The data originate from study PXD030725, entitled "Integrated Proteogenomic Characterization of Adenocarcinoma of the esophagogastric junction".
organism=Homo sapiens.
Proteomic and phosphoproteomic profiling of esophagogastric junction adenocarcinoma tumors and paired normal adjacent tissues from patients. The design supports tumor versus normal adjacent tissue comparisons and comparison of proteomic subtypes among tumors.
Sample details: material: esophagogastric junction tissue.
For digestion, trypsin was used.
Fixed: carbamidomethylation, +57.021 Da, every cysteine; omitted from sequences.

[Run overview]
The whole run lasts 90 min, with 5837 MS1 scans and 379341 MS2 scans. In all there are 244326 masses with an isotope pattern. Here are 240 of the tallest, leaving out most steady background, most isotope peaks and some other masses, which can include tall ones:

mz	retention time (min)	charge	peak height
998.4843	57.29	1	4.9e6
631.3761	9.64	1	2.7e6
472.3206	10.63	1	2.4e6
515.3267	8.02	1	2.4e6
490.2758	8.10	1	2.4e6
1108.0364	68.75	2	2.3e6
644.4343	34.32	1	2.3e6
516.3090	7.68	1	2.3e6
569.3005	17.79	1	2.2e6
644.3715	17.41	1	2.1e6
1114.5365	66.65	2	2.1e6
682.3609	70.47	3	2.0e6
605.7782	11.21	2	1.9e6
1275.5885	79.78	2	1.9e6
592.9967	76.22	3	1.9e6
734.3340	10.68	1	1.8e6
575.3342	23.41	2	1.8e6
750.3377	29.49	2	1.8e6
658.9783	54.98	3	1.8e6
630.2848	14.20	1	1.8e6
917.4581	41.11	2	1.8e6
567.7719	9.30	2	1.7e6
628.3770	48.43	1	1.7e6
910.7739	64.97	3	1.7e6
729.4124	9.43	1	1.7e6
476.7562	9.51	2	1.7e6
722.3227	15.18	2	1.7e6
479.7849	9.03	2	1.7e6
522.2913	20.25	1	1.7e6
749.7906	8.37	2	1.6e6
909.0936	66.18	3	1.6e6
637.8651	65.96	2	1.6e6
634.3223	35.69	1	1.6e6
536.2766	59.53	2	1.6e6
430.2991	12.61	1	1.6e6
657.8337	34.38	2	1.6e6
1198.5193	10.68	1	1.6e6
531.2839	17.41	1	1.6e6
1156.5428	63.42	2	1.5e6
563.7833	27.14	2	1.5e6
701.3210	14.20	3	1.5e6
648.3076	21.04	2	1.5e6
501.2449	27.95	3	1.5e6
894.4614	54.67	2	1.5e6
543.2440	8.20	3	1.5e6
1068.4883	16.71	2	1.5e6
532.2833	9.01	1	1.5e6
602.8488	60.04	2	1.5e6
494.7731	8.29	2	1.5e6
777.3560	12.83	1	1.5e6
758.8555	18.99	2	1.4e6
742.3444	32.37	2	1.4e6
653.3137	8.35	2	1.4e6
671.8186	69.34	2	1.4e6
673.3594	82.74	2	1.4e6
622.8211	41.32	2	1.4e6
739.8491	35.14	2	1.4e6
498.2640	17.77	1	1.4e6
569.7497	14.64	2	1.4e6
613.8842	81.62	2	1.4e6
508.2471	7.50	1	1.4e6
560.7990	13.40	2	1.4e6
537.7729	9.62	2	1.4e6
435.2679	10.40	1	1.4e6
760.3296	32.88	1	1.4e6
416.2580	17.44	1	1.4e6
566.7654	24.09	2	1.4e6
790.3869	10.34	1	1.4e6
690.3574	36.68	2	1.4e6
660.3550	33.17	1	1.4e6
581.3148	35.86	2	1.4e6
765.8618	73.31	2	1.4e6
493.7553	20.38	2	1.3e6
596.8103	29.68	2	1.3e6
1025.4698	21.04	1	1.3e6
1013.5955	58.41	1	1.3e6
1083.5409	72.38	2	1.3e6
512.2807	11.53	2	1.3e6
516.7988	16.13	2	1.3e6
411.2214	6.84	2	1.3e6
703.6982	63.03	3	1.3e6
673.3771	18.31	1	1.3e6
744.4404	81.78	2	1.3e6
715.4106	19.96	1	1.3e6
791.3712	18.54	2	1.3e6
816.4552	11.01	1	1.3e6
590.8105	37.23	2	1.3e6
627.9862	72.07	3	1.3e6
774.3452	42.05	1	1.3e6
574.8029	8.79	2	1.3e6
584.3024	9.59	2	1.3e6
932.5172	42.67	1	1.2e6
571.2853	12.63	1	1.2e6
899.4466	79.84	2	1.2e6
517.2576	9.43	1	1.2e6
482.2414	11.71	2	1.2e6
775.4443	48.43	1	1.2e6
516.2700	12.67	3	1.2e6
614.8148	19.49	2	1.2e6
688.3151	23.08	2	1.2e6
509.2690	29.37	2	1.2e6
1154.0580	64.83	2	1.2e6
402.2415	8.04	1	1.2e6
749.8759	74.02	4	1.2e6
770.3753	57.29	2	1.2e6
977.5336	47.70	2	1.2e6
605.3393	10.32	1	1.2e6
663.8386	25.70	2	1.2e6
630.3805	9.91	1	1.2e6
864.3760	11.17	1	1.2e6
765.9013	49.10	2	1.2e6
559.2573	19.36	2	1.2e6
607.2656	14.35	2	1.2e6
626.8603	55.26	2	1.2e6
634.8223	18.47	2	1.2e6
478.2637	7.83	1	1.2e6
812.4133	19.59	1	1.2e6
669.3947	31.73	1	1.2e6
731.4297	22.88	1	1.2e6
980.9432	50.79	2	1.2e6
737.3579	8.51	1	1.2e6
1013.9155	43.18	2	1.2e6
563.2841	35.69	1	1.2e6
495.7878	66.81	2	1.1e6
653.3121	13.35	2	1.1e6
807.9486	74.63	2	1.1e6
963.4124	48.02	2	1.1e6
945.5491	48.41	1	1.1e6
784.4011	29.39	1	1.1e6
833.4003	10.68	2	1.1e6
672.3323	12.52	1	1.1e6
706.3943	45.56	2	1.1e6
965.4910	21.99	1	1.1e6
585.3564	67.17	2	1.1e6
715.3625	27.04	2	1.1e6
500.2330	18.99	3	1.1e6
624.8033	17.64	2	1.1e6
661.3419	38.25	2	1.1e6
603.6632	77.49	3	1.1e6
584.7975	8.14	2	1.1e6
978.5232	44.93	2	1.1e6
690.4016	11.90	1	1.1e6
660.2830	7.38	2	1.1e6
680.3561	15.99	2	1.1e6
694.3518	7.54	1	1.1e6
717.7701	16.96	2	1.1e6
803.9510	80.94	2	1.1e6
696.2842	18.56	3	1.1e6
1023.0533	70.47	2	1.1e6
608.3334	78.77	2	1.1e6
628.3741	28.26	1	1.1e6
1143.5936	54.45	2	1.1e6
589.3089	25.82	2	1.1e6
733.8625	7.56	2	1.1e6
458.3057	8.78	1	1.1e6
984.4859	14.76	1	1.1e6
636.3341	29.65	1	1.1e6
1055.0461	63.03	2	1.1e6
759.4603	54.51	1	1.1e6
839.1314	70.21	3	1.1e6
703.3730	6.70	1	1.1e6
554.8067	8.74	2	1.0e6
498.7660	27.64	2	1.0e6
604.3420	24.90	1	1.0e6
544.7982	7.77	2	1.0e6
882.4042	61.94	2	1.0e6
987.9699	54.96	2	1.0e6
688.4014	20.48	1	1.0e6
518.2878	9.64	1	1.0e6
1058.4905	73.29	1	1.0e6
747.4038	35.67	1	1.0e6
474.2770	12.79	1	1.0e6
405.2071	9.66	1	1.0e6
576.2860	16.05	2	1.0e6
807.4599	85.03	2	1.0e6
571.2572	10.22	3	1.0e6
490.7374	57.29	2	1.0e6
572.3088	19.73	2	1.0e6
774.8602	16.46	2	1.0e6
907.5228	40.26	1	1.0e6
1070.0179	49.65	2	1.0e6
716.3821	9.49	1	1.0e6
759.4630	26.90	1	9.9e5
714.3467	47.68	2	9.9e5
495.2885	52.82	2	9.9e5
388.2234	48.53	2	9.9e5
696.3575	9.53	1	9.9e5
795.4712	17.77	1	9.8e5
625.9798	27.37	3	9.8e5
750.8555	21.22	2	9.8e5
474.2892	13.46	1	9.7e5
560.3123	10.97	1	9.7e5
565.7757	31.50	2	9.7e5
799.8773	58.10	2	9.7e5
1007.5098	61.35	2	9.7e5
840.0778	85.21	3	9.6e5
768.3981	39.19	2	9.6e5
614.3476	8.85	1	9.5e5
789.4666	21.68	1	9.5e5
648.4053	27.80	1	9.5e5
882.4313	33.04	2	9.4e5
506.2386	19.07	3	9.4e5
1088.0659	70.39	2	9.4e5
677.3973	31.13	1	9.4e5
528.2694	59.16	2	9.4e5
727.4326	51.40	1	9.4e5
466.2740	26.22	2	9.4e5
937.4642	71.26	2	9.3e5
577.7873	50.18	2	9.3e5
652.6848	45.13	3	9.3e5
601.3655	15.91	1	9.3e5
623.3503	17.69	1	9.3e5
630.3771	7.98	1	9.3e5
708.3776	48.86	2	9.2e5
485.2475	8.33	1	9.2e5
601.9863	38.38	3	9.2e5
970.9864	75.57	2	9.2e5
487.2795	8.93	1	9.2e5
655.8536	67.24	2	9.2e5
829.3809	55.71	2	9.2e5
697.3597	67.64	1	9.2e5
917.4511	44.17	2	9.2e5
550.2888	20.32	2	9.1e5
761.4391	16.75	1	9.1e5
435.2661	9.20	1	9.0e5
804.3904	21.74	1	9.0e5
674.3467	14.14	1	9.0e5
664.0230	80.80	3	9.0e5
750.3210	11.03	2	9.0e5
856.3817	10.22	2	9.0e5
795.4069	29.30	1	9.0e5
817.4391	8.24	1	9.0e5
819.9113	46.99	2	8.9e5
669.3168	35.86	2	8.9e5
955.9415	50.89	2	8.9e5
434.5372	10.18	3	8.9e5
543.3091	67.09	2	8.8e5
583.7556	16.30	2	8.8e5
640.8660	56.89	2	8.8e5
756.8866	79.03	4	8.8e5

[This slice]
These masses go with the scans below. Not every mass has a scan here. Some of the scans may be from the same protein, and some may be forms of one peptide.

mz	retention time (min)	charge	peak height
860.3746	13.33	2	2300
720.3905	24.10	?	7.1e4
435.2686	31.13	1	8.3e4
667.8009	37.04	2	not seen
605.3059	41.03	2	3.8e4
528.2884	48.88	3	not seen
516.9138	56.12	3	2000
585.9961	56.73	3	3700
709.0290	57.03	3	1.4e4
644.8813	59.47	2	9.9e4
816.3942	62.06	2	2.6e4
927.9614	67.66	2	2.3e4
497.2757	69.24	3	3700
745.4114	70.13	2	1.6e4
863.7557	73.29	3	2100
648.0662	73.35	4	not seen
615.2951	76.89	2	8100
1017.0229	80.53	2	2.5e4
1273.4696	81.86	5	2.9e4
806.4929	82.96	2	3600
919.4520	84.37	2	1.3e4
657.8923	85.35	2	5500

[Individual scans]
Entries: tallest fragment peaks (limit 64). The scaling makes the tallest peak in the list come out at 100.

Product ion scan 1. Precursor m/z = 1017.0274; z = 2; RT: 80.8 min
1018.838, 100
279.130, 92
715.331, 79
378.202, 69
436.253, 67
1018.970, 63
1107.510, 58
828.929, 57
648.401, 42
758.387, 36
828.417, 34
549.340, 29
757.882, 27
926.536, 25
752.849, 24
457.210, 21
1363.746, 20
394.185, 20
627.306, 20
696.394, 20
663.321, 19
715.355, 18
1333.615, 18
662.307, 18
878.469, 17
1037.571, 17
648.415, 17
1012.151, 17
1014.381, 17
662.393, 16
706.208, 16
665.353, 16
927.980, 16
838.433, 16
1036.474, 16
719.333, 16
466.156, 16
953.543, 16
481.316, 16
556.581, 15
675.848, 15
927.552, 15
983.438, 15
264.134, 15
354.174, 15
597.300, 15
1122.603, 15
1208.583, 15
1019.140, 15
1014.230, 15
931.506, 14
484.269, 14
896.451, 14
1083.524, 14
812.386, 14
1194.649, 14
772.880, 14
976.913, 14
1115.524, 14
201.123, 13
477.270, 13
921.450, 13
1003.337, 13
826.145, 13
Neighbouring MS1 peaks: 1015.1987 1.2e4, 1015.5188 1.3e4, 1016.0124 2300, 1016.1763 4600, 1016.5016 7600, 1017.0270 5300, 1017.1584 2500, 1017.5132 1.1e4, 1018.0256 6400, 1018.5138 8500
What each peak is: no assignments
Candidate peptides: not identified

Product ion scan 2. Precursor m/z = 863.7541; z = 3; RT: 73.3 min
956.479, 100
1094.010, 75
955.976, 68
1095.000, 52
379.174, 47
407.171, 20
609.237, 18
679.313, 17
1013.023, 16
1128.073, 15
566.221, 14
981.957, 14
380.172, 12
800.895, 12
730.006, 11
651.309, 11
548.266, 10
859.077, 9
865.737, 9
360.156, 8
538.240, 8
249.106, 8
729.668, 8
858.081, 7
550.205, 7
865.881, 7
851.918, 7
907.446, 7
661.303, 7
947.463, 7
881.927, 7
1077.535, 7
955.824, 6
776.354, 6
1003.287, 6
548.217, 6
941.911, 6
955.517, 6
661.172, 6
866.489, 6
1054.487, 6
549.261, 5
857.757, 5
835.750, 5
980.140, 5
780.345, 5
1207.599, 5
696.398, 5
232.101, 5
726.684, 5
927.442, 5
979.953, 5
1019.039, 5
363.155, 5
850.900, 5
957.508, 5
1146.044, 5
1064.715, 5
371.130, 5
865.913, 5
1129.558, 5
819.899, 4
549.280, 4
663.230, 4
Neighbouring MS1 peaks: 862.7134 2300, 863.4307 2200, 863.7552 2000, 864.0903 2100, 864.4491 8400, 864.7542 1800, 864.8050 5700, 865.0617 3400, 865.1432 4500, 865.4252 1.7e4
What each peak is:
955.517 → y_8+
1207.599 → y_10+ +HD
850.900 → y_15++
907.446 → y_16++ +L
955.976 → y_17++ +P
566.221 → b_5+
679.313 → b_6+ +L
776.354 → b_7+ +P
947.463 → y_17-NH3++
548.217 → b_5-H2O+
661.303 → b_6-H2O+
651.309 → a_6+
857.757 → p-H2O+++
858.081 → p-NH3+++
956.479 → y_17++ isotope
Candidate peptides:
1. MGFTELPLTGSTFHDQIAMLSHR: good, 90%
From: a variant or close relative of Double-stranded RNA-specific adenosine deaminase (ADAR, P55265)

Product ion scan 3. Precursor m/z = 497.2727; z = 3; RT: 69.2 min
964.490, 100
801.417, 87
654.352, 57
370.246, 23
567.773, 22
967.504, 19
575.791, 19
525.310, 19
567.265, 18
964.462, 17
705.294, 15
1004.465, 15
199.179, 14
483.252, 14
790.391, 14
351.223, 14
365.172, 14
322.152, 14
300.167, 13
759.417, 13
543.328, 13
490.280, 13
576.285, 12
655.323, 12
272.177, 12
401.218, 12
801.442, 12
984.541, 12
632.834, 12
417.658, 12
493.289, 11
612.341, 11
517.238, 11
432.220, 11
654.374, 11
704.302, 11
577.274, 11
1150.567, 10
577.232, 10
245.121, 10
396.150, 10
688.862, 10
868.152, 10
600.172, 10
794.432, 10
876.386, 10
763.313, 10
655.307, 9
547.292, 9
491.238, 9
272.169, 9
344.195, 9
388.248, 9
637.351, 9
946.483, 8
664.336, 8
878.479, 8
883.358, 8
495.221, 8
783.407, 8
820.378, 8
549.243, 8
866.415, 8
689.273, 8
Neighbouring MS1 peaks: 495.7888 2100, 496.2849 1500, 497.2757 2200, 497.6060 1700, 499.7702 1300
What each peak is:
388.248 → y_3+ +QLK
525.310 → y_4+ +H
654.352 → y_5+ +E
801.417 → y_6+ +F
401.218 → y_6++
964.490 → y_7+ +Y
1150.567 → y_8+ +W
575.791 → y_8++
688.862 → y_10++ +IL
783.407 → y_6-H2O+
946.483 → y_7-H2O+
567.265 → y_8-NH3++
199.179 → a_2+
577.232 → internal YFEH
Candidate peptides:
1. LILWYFEHQLK: firm, 99%
From: CCAAT/enhancer-binding protein zeta (CEBPZ, Q03701)

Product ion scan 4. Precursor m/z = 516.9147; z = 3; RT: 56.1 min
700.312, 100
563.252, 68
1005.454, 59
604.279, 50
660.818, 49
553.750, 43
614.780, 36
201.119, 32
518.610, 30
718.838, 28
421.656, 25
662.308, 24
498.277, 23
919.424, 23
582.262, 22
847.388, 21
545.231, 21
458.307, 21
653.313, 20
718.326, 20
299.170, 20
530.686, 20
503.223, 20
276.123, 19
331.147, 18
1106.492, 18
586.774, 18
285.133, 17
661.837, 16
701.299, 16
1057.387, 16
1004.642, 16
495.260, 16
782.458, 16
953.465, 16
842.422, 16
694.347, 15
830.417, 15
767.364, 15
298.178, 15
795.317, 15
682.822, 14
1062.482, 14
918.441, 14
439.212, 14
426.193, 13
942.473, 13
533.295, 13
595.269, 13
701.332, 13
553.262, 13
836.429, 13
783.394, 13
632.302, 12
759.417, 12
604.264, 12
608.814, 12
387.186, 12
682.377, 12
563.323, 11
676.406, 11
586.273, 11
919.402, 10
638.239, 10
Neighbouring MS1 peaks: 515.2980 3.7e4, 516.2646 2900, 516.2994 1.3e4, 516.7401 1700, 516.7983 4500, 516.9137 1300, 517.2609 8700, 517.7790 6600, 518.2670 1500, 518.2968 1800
What each peak is:
563.252 → y_4+
700.312 → y_5+ +H
847.388 → y_6+ +F
1005.454 → y_8+ +SA
503.223 → y_8++
1106.492 → y_9+ +T
553.750 → y_9++
604.279 → y_10++ +T
660.818 → y_11++ +L
718.326 → y_12++ +D
545.231 → y_9-NH3++
595.269 → y_10-H2O++
201.119 → a_2+
Candidate peptides:
1. LDLTTSAFHWSDR: firm, 99%
From: Protein FAM98C (FAM98C, Q17RN3)

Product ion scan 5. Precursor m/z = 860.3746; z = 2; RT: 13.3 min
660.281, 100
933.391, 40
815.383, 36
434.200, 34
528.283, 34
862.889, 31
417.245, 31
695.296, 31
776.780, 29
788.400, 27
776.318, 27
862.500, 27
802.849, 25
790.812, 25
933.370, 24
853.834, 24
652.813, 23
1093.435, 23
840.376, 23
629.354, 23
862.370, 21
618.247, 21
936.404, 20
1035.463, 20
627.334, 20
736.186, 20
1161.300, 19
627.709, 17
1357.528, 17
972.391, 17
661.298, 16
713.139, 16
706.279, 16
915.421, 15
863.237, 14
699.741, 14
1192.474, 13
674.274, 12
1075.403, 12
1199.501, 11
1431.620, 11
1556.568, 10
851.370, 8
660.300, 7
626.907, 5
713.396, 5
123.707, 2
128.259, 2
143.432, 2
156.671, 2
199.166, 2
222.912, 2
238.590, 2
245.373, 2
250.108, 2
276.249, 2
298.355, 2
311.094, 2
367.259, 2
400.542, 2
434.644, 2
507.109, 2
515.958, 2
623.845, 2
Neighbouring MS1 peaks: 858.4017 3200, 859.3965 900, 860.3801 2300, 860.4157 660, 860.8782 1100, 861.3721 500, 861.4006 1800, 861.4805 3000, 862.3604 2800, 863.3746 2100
What each peak is:
434.200 → y_4+
660.300 → y_6+ +PE
933.391 → y_9+ +GTD
1093.435 → y_10+ +C
1192.474 → y_11+ +V
528.283 → b_5+
627.334 → b_6+ +V
1075.403 → y_10-H2O+
851.370 → p-H2O++
Candidate peptides:
1. VTQAQVCGTDPESGDR: good, 90%
From: Syntaphilin (SNPH, O15079)

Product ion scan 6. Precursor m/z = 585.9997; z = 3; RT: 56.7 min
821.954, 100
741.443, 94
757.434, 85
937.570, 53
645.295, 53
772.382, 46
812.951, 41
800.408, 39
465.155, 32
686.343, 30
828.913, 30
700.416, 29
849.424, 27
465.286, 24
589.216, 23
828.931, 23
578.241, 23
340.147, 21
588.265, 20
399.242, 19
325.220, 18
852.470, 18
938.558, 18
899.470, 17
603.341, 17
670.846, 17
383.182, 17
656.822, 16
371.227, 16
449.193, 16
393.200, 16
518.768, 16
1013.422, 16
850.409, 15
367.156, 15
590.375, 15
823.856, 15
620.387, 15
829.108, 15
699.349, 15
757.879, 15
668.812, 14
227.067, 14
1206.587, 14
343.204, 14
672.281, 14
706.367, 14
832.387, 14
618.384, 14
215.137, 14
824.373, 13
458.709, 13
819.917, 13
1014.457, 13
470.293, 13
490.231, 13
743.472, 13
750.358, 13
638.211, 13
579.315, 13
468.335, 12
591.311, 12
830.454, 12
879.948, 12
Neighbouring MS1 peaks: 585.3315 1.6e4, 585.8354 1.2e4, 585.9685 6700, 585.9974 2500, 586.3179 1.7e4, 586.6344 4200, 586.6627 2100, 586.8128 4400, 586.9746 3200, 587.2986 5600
What each peak is:
741.443 → y_7+
371.227 → y_7++
937.570 → y_9+ +PV
618.384 → y_12++ +GLK
757.434 → y_14++ +DY
821.954 → y_15++ +E
578.241 → b_5+
812.951 → y_15-H2O++
340.147 → b_3-H2O+
215.137 → a_2+
325.220 → internal KPV
Candidate peptides:
1. IEDYGLKPVPGDLVLK: good, 90%
From: Pseudouridylate synthase 7 homolog (PUS7, Q96PZ0)

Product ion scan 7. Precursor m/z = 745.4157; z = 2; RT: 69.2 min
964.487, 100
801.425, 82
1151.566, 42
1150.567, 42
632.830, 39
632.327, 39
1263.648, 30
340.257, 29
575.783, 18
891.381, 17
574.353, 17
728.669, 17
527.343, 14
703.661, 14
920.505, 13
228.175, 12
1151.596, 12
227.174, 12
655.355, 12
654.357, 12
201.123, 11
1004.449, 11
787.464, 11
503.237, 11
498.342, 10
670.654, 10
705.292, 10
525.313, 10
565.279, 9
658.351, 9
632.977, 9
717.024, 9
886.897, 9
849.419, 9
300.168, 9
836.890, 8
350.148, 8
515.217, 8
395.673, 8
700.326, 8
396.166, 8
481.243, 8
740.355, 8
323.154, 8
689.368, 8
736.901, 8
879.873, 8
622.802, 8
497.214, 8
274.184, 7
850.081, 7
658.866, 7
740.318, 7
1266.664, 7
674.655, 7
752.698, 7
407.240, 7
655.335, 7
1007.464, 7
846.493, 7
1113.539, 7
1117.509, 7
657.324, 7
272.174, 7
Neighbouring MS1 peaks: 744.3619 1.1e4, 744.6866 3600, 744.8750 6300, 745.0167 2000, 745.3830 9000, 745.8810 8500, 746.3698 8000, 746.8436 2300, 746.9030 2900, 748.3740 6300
Same neutral mass as scan 3, in a different charge state and at about the same time. Shared peaks include scan 3's y_4+, y_5+, y_6+, y_7+, y_8+ and y_8++.
What each peak is:
525.313 → y_4+
654.357 → y_5+ +E
801.425 → y_6+ +F
964.487 → y_7+ +Y
1150.567 → y_8+ +W
575.783 → y_8++
1263.648 → y_9+ +L
632.327 → y_9++
227.174 → b_2+ +LI
340.257 → b_3+ +L
736.901 → p-NH3++
272.174 → internal LW-CO
300.168 → internal LW
350.148 → internal WY
497.214 → internal WYF
632.830 → y_9++ isotope
1151.566 → y_8+ isotope
Candidate peptides:
1. LILWYFEHQLK: firm, 99%
From: CCAAT/enhancer-binding protein zeta (CEBPZ, Q03701)

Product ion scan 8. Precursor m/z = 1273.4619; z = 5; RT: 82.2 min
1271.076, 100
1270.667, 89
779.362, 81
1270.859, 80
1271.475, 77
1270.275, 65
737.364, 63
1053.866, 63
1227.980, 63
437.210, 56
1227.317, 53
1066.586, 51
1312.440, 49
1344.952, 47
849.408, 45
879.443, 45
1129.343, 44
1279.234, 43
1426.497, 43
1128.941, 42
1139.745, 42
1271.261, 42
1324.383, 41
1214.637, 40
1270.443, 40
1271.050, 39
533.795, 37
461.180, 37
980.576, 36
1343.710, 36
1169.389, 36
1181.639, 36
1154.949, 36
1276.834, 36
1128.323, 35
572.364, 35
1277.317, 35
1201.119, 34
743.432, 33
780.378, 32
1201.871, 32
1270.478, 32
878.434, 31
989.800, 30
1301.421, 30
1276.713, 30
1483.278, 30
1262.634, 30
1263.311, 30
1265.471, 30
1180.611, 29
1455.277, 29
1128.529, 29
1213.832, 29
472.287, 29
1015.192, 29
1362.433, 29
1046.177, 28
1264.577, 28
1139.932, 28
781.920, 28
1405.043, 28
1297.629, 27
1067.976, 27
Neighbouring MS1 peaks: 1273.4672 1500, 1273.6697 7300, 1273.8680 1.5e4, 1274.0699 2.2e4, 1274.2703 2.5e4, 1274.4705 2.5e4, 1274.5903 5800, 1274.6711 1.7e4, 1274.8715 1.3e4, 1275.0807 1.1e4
What each peak is: no assignments
Candidate peptides: not identified

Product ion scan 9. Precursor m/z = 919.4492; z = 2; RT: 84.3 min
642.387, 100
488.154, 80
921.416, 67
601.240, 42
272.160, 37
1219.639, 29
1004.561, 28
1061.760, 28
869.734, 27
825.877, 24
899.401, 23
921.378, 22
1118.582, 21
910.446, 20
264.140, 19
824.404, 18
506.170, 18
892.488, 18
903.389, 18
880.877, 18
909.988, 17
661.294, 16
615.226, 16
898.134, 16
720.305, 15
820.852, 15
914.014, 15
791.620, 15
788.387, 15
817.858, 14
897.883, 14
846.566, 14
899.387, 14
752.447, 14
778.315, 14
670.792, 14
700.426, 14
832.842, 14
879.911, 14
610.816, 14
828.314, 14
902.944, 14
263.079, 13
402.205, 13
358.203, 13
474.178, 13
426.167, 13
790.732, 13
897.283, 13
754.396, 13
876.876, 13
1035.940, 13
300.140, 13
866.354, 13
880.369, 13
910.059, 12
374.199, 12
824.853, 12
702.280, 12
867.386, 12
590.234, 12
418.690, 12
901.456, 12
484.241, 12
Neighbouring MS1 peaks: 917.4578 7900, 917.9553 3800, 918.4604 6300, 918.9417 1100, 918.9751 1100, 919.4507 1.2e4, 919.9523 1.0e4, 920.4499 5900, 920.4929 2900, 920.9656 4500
What each peak is:
642.387 → y_6+
1004.561 → y_9+ +SFQ
1118.582 → y_10+ +N
1219.639 → y_11+ +T
506.170 → b_4+
720.305 → b_6+ +LT
921.378 → b_8+ +NS
752.447 → y_7-H2O+
488.154 → b_4-H2O+
601.240 → b_5-H2O+
702.280 → b_6-H2O+
910.446 → p-H2O++
Candidate peptides:
1. CFN[Ammonia-loss]TLTNSFQPSLLGR: tentative, 40%
2. something unlisted: tentative, 60%
From: Double-stranded RNA-specific adenosine deaminase (ADAR, P55265), if the peptide is right

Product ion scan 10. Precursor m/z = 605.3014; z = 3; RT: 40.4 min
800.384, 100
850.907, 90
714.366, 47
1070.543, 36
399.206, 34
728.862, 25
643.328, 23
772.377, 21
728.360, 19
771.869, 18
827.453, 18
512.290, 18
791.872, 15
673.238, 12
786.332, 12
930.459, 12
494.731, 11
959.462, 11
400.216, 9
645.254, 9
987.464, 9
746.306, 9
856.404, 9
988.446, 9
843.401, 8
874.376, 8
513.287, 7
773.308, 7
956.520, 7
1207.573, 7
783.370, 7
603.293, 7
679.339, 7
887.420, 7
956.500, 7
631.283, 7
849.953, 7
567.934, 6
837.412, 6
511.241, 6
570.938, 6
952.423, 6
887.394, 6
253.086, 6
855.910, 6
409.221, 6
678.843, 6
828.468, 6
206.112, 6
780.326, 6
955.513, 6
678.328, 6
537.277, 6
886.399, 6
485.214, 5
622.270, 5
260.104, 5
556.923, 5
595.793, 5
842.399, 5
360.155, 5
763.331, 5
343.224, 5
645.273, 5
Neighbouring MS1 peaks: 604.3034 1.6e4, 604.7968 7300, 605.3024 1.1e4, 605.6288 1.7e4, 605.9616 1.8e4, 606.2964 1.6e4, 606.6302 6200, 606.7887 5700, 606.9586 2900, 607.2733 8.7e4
Relative to scan 2, this peptide measures about 775.36 Da lighter. The peaks in common include that scan's y_8+, y_10+ and y_15++.
What each peak is:
399.206 → y_3+ +SHR
512.290 → y_4+ +L
643.328 → y_5+ +M
714.366 → y_6+ +A
827.453 → y_7+ +I
955.513 → y_8+ +Q
1070.543 → y_9+ +D
1207.573 → y_10+ +H
728.360 → y_12++ +TF
771.869 → y_13++ +S
800.384 → y_14++ +G
850.907 → y_15++ +T
987.464 → b_9+
595.793 → y_10-NH3++
791.872 → y_14-NH3++
842.399 → y_15-NH3++
485.214 → b_9-H2O++
728.862 → y_12++ isotope
772.377 → y_13++ isotope
956.520 → y_8+ isotope
Candidate peptides:
1. LTGSTFHDQIAMLSHR: firm, 99%
From: Double-stranded RNA-specific adenosine deaminase (ADAR, P55265)

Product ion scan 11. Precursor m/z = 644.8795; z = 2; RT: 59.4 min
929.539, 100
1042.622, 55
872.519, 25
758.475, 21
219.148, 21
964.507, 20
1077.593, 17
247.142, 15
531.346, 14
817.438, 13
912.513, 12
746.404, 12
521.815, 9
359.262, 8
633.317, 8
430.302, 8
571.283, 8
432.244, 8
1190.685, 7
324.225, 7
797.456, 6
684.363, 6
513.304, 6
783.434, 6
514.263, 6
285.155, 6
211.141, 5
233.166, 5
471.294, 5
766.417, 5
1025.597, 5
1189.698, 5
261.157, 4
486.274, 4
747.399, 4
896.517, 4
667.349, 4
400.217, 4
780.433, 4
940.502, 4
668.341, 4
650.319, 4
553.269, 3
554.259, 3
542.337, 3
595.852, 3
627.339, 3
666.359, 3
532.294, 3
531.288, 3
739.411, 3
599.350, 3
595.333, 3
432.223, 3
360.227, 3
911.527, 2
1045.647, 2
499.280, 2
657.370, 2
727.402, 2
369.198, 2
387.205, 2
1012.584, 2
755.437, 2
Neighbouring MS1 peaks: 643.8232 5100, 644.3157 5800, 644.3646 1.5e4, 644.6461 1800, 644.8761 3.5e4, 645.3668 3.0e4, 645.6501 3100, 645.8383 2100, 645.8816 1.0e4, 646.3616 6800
What each peak is:
359.262 → y_3+ +LVK
430.302 → y_4+ +A
531.346 → y_5+ +T
758.475 → y_7+ +LN
872.519 → y_8+ +N
929.539 → y_9+ +G
1042.622 → y_10+ +I
521.815 → y_10++
1189.698 → y_11+ +F
247.142 → b_2+ +VF
360.227 → b_3+ +I
531.288 → b_5+ +GN
911.527 → y_9-H2O+
912.513 → y_9-NH3+
513.304 → y_10-NH3++
514.263 → b_5-NH3+
219.148 → a_2+
233.166 → internal FI-CO
261.157 → internal FI
285.155 → internal IGN
400.217 → internal LNTA
432.223 → internal FIGN
Candidate peptides:
1. VFIGNLNTALVK: firm, 98%
From: RNA-binding protein Raly (RALY, Q9UKM9) (or a close relative)

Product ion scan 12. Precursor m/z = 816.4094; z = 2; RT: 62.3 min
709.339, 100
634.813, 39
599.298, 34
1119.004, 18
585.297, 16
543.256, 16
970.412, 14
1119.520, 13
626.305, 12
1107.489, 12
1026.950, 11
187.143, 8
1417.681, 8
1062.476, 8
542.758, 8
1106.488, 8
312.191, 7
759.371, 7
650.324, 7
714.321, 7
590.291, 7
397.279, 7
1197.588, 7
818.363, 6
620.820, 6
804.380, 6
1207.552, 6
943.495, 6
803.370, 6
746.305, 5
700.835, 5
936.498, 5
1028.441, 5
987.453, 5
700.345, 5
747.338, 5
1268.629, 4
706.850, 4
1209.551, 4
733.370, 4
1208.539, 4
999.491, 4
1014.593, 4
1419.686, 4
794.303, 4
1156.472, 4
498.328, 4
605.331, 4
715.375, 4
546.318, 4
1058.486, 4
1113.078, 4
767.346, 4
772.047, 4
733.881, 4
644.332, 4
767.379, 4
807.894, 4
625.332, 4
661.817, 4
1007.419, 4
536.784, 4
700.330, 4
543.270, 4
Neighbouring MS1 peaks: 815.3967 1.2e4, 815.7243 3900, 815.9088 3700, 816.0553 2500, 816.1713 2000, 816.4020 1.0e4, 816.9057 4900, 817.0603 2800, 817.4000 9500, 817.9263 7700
What each peak is:
714.321 → y_6+
1106.488 → y_10+
1417.681 → y_13+ +PLT
709.339 → y_13++
312.191 → b_3+ +TLP
700.835 → y_13-NH3++
733.370 → b_14-NH3++
187.143 → a_2+
807.894 → p-NH3++
Candidate peptides:
1. TLPLTGSTFHDQIAM: tentative, 55%
2. something unlisted: tentative, 45%
From: Double-stranded RNA-specific adenosine deaminase (ADAR, P55265), if the peptide is right

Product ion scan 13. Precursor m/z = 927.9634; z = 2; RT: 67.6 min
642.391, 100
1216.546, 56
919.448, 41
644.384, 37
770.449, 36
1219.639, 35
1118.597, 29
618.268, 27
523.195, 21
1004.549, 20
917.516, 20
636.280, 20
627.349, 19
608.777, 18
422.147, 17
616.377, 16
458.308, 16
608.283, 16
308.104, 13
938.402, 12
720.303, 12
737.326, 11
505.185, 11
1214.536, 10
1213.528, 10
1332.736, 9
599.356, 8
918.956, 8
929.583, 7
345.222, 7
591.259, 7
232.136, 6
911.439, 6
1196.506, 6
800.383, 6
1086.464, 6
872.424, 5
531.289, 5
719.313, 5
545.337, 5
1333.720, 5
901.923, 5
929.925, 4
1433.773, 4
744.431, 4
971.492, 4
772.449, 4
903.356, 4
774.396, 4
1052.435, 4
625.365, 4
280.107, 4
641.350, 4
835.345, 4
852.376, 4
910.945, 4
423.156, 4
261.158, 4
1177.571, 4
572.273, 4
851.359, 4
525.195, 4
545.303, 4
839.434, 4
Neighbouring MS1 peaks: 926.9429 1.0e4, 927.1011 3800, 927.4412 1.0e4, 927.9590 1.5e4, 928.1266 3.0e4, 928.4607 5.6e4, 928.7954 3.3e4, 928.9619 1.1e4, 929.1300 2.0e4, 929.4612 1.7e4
What each peak is:
345.222 → y_3+ +LGR
458.308 → y_4+ +L
545.337 → y_5+ +S
642.391 → y_6+ +P
770.449 → y_7+ +Q
917.516 → y_8+ +F
1004.549 → y_9+ +S
1118.597 → y_10+ +N
1219.639 → y_11+ +T
1332.736 → y_12+ +L
1433.773 → y_13+ +T
308.104 → b_2+ +CF
422.147 → b_3+ +N
523.195 → b_4+ +T
636.280 → b_5+ +L
737.326 → b_6+ +T
938.402 → b_8+ +NS
1213.528 → b_10+ +FQ
625.365 → y_6-NH3+
839.434 → y_15-NH3++
505.185 → b_4-H2O+
618.268 → b_5-H2O+
719.313 → b_6-H2O+
720.303 → b_6-NH3+
1196.506 → b_10-NH3+
280.107 → a_2+
608.283 → a_5+
918.956 → p-H2O++
919.448 → p-NH3++
1214.536 → b_10+ isotope
Candidate peptides:
1. CFNTLTNSFQPSLLGR: firm, 99%
From: Double-stranded RNA-specific adenosine deaminase (ADAR, P55265)

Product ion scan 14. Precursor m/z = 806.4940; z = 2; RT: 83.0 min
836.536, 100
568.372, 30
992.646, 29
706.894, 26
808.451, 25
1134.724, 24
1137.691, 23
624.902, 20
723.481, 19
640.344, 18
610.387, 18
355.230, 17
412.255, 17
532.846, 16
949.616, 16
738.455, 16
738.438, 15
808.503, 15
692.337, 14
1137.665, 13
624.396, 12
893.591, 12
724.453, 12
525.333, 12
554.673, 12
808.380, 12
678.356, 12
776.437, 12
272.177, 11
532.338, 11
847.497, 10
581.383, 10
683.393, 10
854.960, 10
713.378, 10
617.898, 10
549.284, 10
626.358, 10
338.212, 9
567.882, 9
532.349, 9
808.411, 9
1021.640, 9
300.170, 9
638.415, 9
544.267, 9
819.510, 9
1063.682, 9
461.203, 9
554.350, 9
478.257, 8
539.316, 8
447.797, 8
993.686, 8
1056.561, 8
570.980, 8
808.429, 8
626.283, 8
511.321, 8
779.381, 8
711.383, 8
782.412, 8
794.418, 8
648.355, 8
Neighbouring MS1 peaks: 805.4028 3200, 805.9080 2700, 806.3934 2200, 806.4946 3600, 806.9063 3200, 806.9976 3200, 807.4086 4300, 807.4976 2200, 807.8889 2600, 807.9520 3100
What each peak is:
478.257 → y_5+
776.437 → y_9+
610.387 → b_6+
723.481 → b_7+ +I
893.591 → b_9+ +IG
992.646 → b_10+ +V
1063.682 → b_11+ +A
532.349 → b_11++
1134.724 → b_12+ +A
624.396 → b_13++ +I
Candidate peptides:
1. LVKPTAIIGVAAIAGAF: firm, 99%
From: NADP-dependent malic enzyme, mitochondrial (ME3, Q16798)

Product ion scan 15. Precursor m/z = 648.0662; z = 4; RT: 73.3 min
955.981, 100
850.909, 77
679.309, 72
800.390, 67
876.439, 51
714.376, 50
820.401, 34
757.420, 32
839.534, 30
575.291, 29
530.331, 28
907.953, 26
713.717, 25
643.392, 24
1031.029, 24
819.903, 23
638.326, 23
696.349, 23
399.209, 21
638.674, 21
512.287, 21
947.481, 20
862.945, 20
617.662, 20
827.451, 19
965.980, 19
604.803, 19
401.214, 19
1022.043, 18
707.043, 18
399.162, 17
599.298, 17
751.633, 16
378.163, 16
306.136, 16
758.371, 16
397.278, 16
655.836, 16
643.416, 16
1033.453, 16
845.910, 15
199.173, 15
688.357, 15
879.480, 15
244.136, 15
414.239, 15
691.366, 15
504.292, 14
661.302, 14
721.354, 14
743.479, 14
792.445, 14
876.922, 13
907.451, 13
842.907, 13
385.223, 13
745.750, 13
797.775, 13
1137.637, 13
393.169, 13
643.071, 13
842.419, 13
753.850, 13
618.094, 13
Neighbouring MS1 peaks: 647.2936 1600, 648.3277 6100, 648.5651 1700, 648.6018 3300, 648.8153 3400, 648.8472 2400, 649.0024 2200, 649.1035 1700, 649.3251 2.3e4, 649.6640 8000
Same neutral mass as scan 2, in a different charge state and at about the same time. The peaks in common include scan 2's b_6+, y_15++, y_16++ and y_17++.
What each peak is:
399.209 → y_3+ +SHR
512.287 → y_4+ +L
714.376 → y_6+ +AM
827.451 → y_7+ +I
414.239 → y_7++
800.390 → y_14++
850.909 → y_15++ +T
907.451 → y_16++ +L
955.981 → y_17++ +P
679.309 → b_6+
696.349 → y_6-H2O+
947.481 → y_17-NH3++
661.302 → b_6-H2O+
378.163 → internal FTE
907.953 → y_16++ isotope
Candidate peptides:
1. MGFTELPLTGSTFHDQIAMLSHR: good, 90%
From: a variant or close relative of Double-stranded RNA-specific adenosine deaminase (ADAR, P55265)

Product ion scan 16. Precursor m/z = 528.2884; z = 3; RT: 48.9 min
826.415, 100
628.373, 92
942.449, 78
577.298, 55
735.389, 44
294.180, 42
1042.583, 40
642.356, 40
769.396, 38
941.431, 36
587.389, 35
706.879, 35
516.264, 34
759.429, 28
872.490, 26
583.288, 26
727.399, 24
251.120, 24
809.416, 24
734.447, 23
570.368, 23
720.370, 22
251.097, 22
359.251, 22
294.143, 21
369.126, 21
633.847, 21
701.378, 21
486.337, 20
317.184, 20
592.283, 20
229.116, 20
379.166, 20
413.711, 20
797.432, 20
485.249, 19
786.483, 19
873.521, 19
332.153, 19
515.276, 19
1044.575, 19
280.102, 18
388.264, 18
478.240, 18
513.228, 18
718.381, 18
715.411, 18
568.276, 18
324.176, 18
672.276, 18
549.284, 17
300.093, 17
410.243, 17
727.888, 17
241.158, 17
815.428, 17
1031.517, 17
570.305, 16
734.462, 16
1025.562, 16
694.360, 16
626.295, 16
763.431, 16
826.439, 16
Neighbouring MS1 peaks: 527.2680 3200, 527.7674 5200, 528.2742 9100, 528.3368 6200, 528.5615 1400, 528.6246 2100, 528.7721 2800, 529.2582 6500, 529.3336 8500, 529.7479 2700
What each peak is:
486.337 → y_4+
587.389 → y_5+ +T
734.462 → y_6+ +F
1042.583 → y_9+ +GNH
642.356 → y_11++ +LQ
706.879 → y_12++ +E
735.389 → y_13++ +G
570.368 → y_5-NH3+
1025.562 → y_9-NH3+
577.298 → y_10-NH3++
633.847 → y_11-NH3++
694.360 → b_7-H2O+
485.249 → internal HFTV
Candidate peptides:
1. LGELQGNHFTVVLR: good, 90%
From: Pseudouridylate synthase 7 homolog (PUS7, Q96PZ0)

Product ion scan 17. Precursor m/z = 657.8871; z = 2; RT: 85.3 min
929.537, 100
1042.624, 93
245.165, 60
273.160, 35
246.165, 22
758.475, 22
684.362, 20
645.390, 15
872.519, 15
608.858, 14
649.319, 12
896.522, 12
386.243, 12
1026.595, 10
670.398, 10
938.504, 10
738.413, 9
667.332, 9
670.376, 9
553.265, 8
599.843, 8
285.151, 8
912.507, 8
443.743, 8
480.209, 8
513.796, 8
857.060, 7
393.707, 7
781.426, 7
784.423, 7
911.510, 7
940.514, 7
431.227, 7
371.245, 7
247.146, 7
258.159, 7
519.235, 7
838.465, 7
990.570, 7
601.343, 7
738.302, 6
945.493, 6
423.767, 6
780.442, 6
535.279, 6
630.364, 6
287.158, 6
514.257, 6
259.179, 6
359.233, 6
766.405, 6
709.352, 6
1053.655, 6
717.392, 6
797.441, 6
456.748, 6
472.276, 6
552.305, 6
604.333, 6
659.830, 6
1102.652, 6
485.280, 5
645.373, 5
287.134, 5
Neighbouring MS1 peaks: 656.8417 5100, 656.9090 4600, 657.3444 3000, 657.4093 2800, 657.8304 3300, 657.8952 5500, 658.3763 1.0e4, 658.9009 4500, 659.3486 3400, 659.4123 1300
Relative to scan 11, the neutral mass is about 26.02 Da heavier. Shared peaks include scan 11's y_7+, y_8+, y_9+ and y_10+. Shifted by that mass: that scan's b_2+ to 273.160, b_3+ to 386.243.
What each peak is:
645.390 → y_6+
758.475 → y_7+ +L
872.519 → y_8+ +N
929.537 → y_9+ +G
1042.624 → y_10+ +I
273.160 → b_2+ +[Delta:H(2)C(2)]-VF
386.243 → b_3+ +I
670.398 → b_6+ +GNL
912.507 → y_9-NH3+
938.504 → b_9-H2O+
245.165 → a_2+
287.134 → internal NTA
Candidate peptides:
1. [Delta:H(2)C(2)]-VFIGNLNTALVK: good, 85%
2. something unlisted: speculative, 15%
From: RNA-binding protein Raly (RALY, Q9UKM9) (or a close relative)

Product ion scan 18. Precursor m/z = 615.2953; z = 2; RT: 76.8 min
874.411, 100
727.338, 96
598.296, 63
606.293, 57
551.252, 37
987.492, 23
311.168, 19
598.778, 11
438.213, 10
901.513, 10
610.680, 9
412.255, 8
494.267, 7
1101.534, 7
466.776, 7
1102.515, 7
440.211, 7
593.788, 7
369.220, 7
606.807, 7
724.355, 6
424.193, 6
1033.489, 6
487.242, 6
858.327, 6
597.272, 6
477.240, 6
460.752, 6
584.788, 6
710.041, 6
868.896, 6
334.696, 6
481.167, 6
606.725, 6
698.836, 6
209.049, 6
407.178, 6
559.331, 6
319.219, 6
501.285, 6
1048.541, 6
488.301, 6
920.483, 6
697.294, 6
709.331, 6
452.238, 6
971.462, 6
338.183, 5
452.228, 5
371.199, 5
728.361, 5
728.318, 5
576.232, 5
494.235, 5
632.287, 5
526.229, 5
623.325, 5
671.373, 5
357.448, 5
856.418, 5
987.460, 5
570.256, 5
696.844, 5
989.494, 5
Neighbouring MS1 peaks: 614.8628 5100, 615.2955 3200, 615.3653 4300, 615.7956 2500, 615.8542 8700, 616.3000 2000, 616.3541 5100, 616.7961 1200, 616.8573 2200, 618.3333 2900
What each peak is:
598.296 → y_4+
727.338 → y_5+ +E
874.411 → y_6+ +F
987.492 → y_7+ +I
1101.534 → y_8+ +N
709.331 → y_5-H2O+
338.183 → b_3-H2O+
606.293 → p-H2O++
Candidate peptides:
1. QNIFEFFER: good, 95%
From: CCAAT/enhancer-binding protein zeta (CEBPZ, Q03701)

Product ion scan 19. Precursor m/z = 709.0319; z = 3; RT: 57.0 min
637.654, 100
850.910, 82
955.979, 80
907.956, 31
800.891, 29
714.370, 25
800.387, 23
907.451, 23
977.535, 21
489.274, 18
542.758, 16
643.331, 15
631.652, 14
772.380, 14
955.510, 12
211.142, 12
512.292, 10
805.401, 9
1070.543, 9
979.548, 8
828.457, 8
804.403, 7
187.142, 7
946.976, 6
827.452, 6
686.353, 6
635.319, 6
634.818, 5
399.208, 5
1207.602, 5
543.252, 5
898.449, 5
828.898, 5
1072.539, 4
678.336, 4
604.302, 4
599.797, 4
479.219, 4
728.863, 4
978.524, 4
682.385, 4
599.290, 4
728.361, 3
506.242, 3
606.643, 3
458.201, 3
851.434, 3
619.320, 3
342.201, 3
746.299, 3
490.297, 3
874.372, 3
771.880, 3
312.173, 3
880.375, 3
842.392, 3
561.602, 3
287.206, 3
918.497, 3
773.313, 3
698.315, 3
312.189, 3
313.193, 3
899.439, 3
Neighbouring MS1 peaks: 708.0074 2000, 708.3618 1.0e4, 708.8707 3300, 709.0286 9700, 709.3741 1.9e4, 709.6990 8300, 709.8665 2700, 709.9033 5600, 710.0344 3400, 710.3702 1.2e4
Relative to scan 10, this peptide measures about 311.19 Da heavier. Recurring here: that scan's y_6+, y_7+, y_8+, y_9+, y_12++, y_13++, y_14++ and y_15++.
What each peak is:
312.173 → y_2+ +HR
399.208 → y_3+ +S
512.292 → y_4+ +L
643.331 → y_5+ +M
714.370 → y_6+ +A
827.452 → y_7+ +I
955.510 → y_8+ +Q
1070.543 → y_9+ +D
1207.602 → y_10+ +H
604.302 → y_10++
728.361 → y_12++ +TF
771.880 → y_13++ +S
800.387 → y_14++ +G
850.910 → y_15++ +T
955.979 → y_17++ +PL
637.654 → y_17+++
312.189 → b_3+ +TLP
918.497 → b_9+
907.451 → b_17++
842.392 → y_15-NH3++
946.976 → y_17-H2O++
898.449 → b_17-H2O++
187.142 → a_2+
211.142 → internal LP
728.863 → y_12++ isotope
800.891 → y_14++ isotope
907.956 → b_17++ isotope
Candidate peptides:
1. TLPLTGSTFHDQIAMLSHR: firm, 99%
From: Double-stranded RNA-specific adenosine deaminase (ADAR, P55265)

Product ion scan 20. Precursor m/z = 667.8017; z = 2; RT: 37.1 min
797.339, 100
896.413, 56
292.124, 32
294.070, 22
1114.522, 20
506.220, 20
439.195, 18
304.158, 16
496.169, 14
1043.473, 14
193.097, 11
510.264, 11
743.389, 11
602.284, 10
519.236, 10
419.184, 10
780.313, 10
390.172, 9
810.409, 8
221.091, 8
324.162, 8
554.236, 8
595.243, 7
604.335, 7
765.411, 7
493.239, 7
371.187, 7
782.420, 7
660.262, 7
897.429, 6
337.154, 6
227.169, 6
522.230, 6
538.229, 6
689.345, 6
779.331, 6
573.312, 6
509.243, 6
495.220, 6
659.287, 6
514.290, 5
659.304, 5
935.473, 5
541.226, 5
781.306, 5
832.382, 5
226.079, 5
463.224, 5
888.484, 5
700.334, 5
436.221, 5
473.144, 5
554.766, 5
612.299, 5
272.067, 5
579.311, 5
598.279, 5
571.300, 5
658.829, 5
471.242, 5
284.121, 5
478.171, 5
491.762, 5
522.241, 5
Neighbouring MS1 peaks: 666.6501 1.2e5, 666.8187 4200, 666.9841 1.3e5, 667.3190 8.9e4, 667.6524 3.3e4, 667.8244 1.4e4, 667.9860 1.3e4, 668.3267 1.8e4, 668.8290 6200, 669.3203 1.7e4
What each peak is:
304.158 → y_2+ +ER
419.184 → y_3+ +N[Deamidated]
506.220 → y_4+ +S
797.339 → y_6+ +QY
896.413 → y_7+ +V
1043.473 → y_8+ +F
522.241 → y_8++
1114.522 → y_9+ +A
221.091 → b_2+ +GY
292.124 → b_3+ +A
439.195 → b_4+ +F
779.331 → y_6-H2O+
780.313 → y_6-NH3+
390.172 → y_6-H2O++
193.097 → a_2+
659.287 → p-NH3++
Candidate peptides:
1. GYAFVQYSN[Deamidated]ER: firm, 99%
From: RNA-binding protein Raly (RALY, Q9UKM9)

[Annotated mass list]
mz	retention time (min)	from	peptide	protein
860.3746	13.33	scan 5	VTQAQVCGTDPESGDR	SNPH
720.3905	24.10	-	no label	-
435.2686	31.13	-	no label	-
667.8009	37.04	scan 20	GYAFVQYSN[Deamidated]ER	RALY
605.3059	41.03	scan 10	LTGSTFHDQIAMLSHR	ADAR
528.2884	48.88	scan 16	LGELQGNHFTVVLR	PUS7
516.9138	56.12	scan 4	LDLTTSAFHWSDR	FAM98C
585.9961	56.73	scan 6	IEDYGLKPVPGDLVLK	PUS7
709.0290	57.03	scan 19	TLPLTGSTFHDQIAMLSHR	ADAR
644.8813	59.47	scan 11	VFIGNLNTALVK	RALY (or a close relative)
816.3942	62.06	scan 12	TLPLTGSTFHDQIAM (uncertain)	ADAR, if the peptide is right
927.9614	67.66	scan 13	CFNTLTNSFQPSLLGR	ADAR
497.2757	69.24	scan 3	LILWYFEHQLK	CEBPZ
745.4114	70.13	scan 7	LILWYFEHQLK	CEBPZ
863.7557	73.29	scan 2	MGFTELPLTGSTFHDQIAMLSHR	a variant or close relative of ADAR
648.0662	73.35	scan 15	MGFTELPLTGSTFHDQIAMLSHR	a variant or close relative of ADAR
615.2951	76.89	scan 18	QNIFEFFER	CEBPZ
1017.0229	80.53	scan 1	no label	-
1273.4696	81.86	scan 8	no label	-
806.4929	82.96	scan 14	LVKPTAIIGVAAIAGAF	ME3
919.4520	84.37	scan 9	CFN[Ammonia-loss]TLTNSFQPSLLGR (only a guess)	ADAR, if the peptide is right
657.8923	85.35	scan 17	[Delta:H(2)C(2)]-VFIGNLNTALVK	RALY (or a close relative)

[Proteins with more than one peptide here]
- Scans 2, 10, 13, 15 and 19: 4 peptides of Double-stranded RNA-specific adenosine deaminase (ADAR, P55265) or of its close relatives. Scans 9 and 12 may belong here too.
- Scans 3, 7 and 18: 2 peptides of CCAAT/enhancer-binding protein zeta (CEBPZ, Q03701). These scans cover residues 164-172 and 330-340 of its 1054 residues.
- Scans 6 and 16: 2 peptides of Pseudouridylate synthase 7 homolog (PUS7, Q96PZ0). These scans cover residues 337-350 and 492-507 of its 661 residues.
- Scans 11, 17 and 20: 2 peptides of RNA-binding protein Raly (RALY, Q9UKM9). These scans cover residues 23-34 and 56-66 of its 306 residues. 1 of the peptides could also come from a close relative.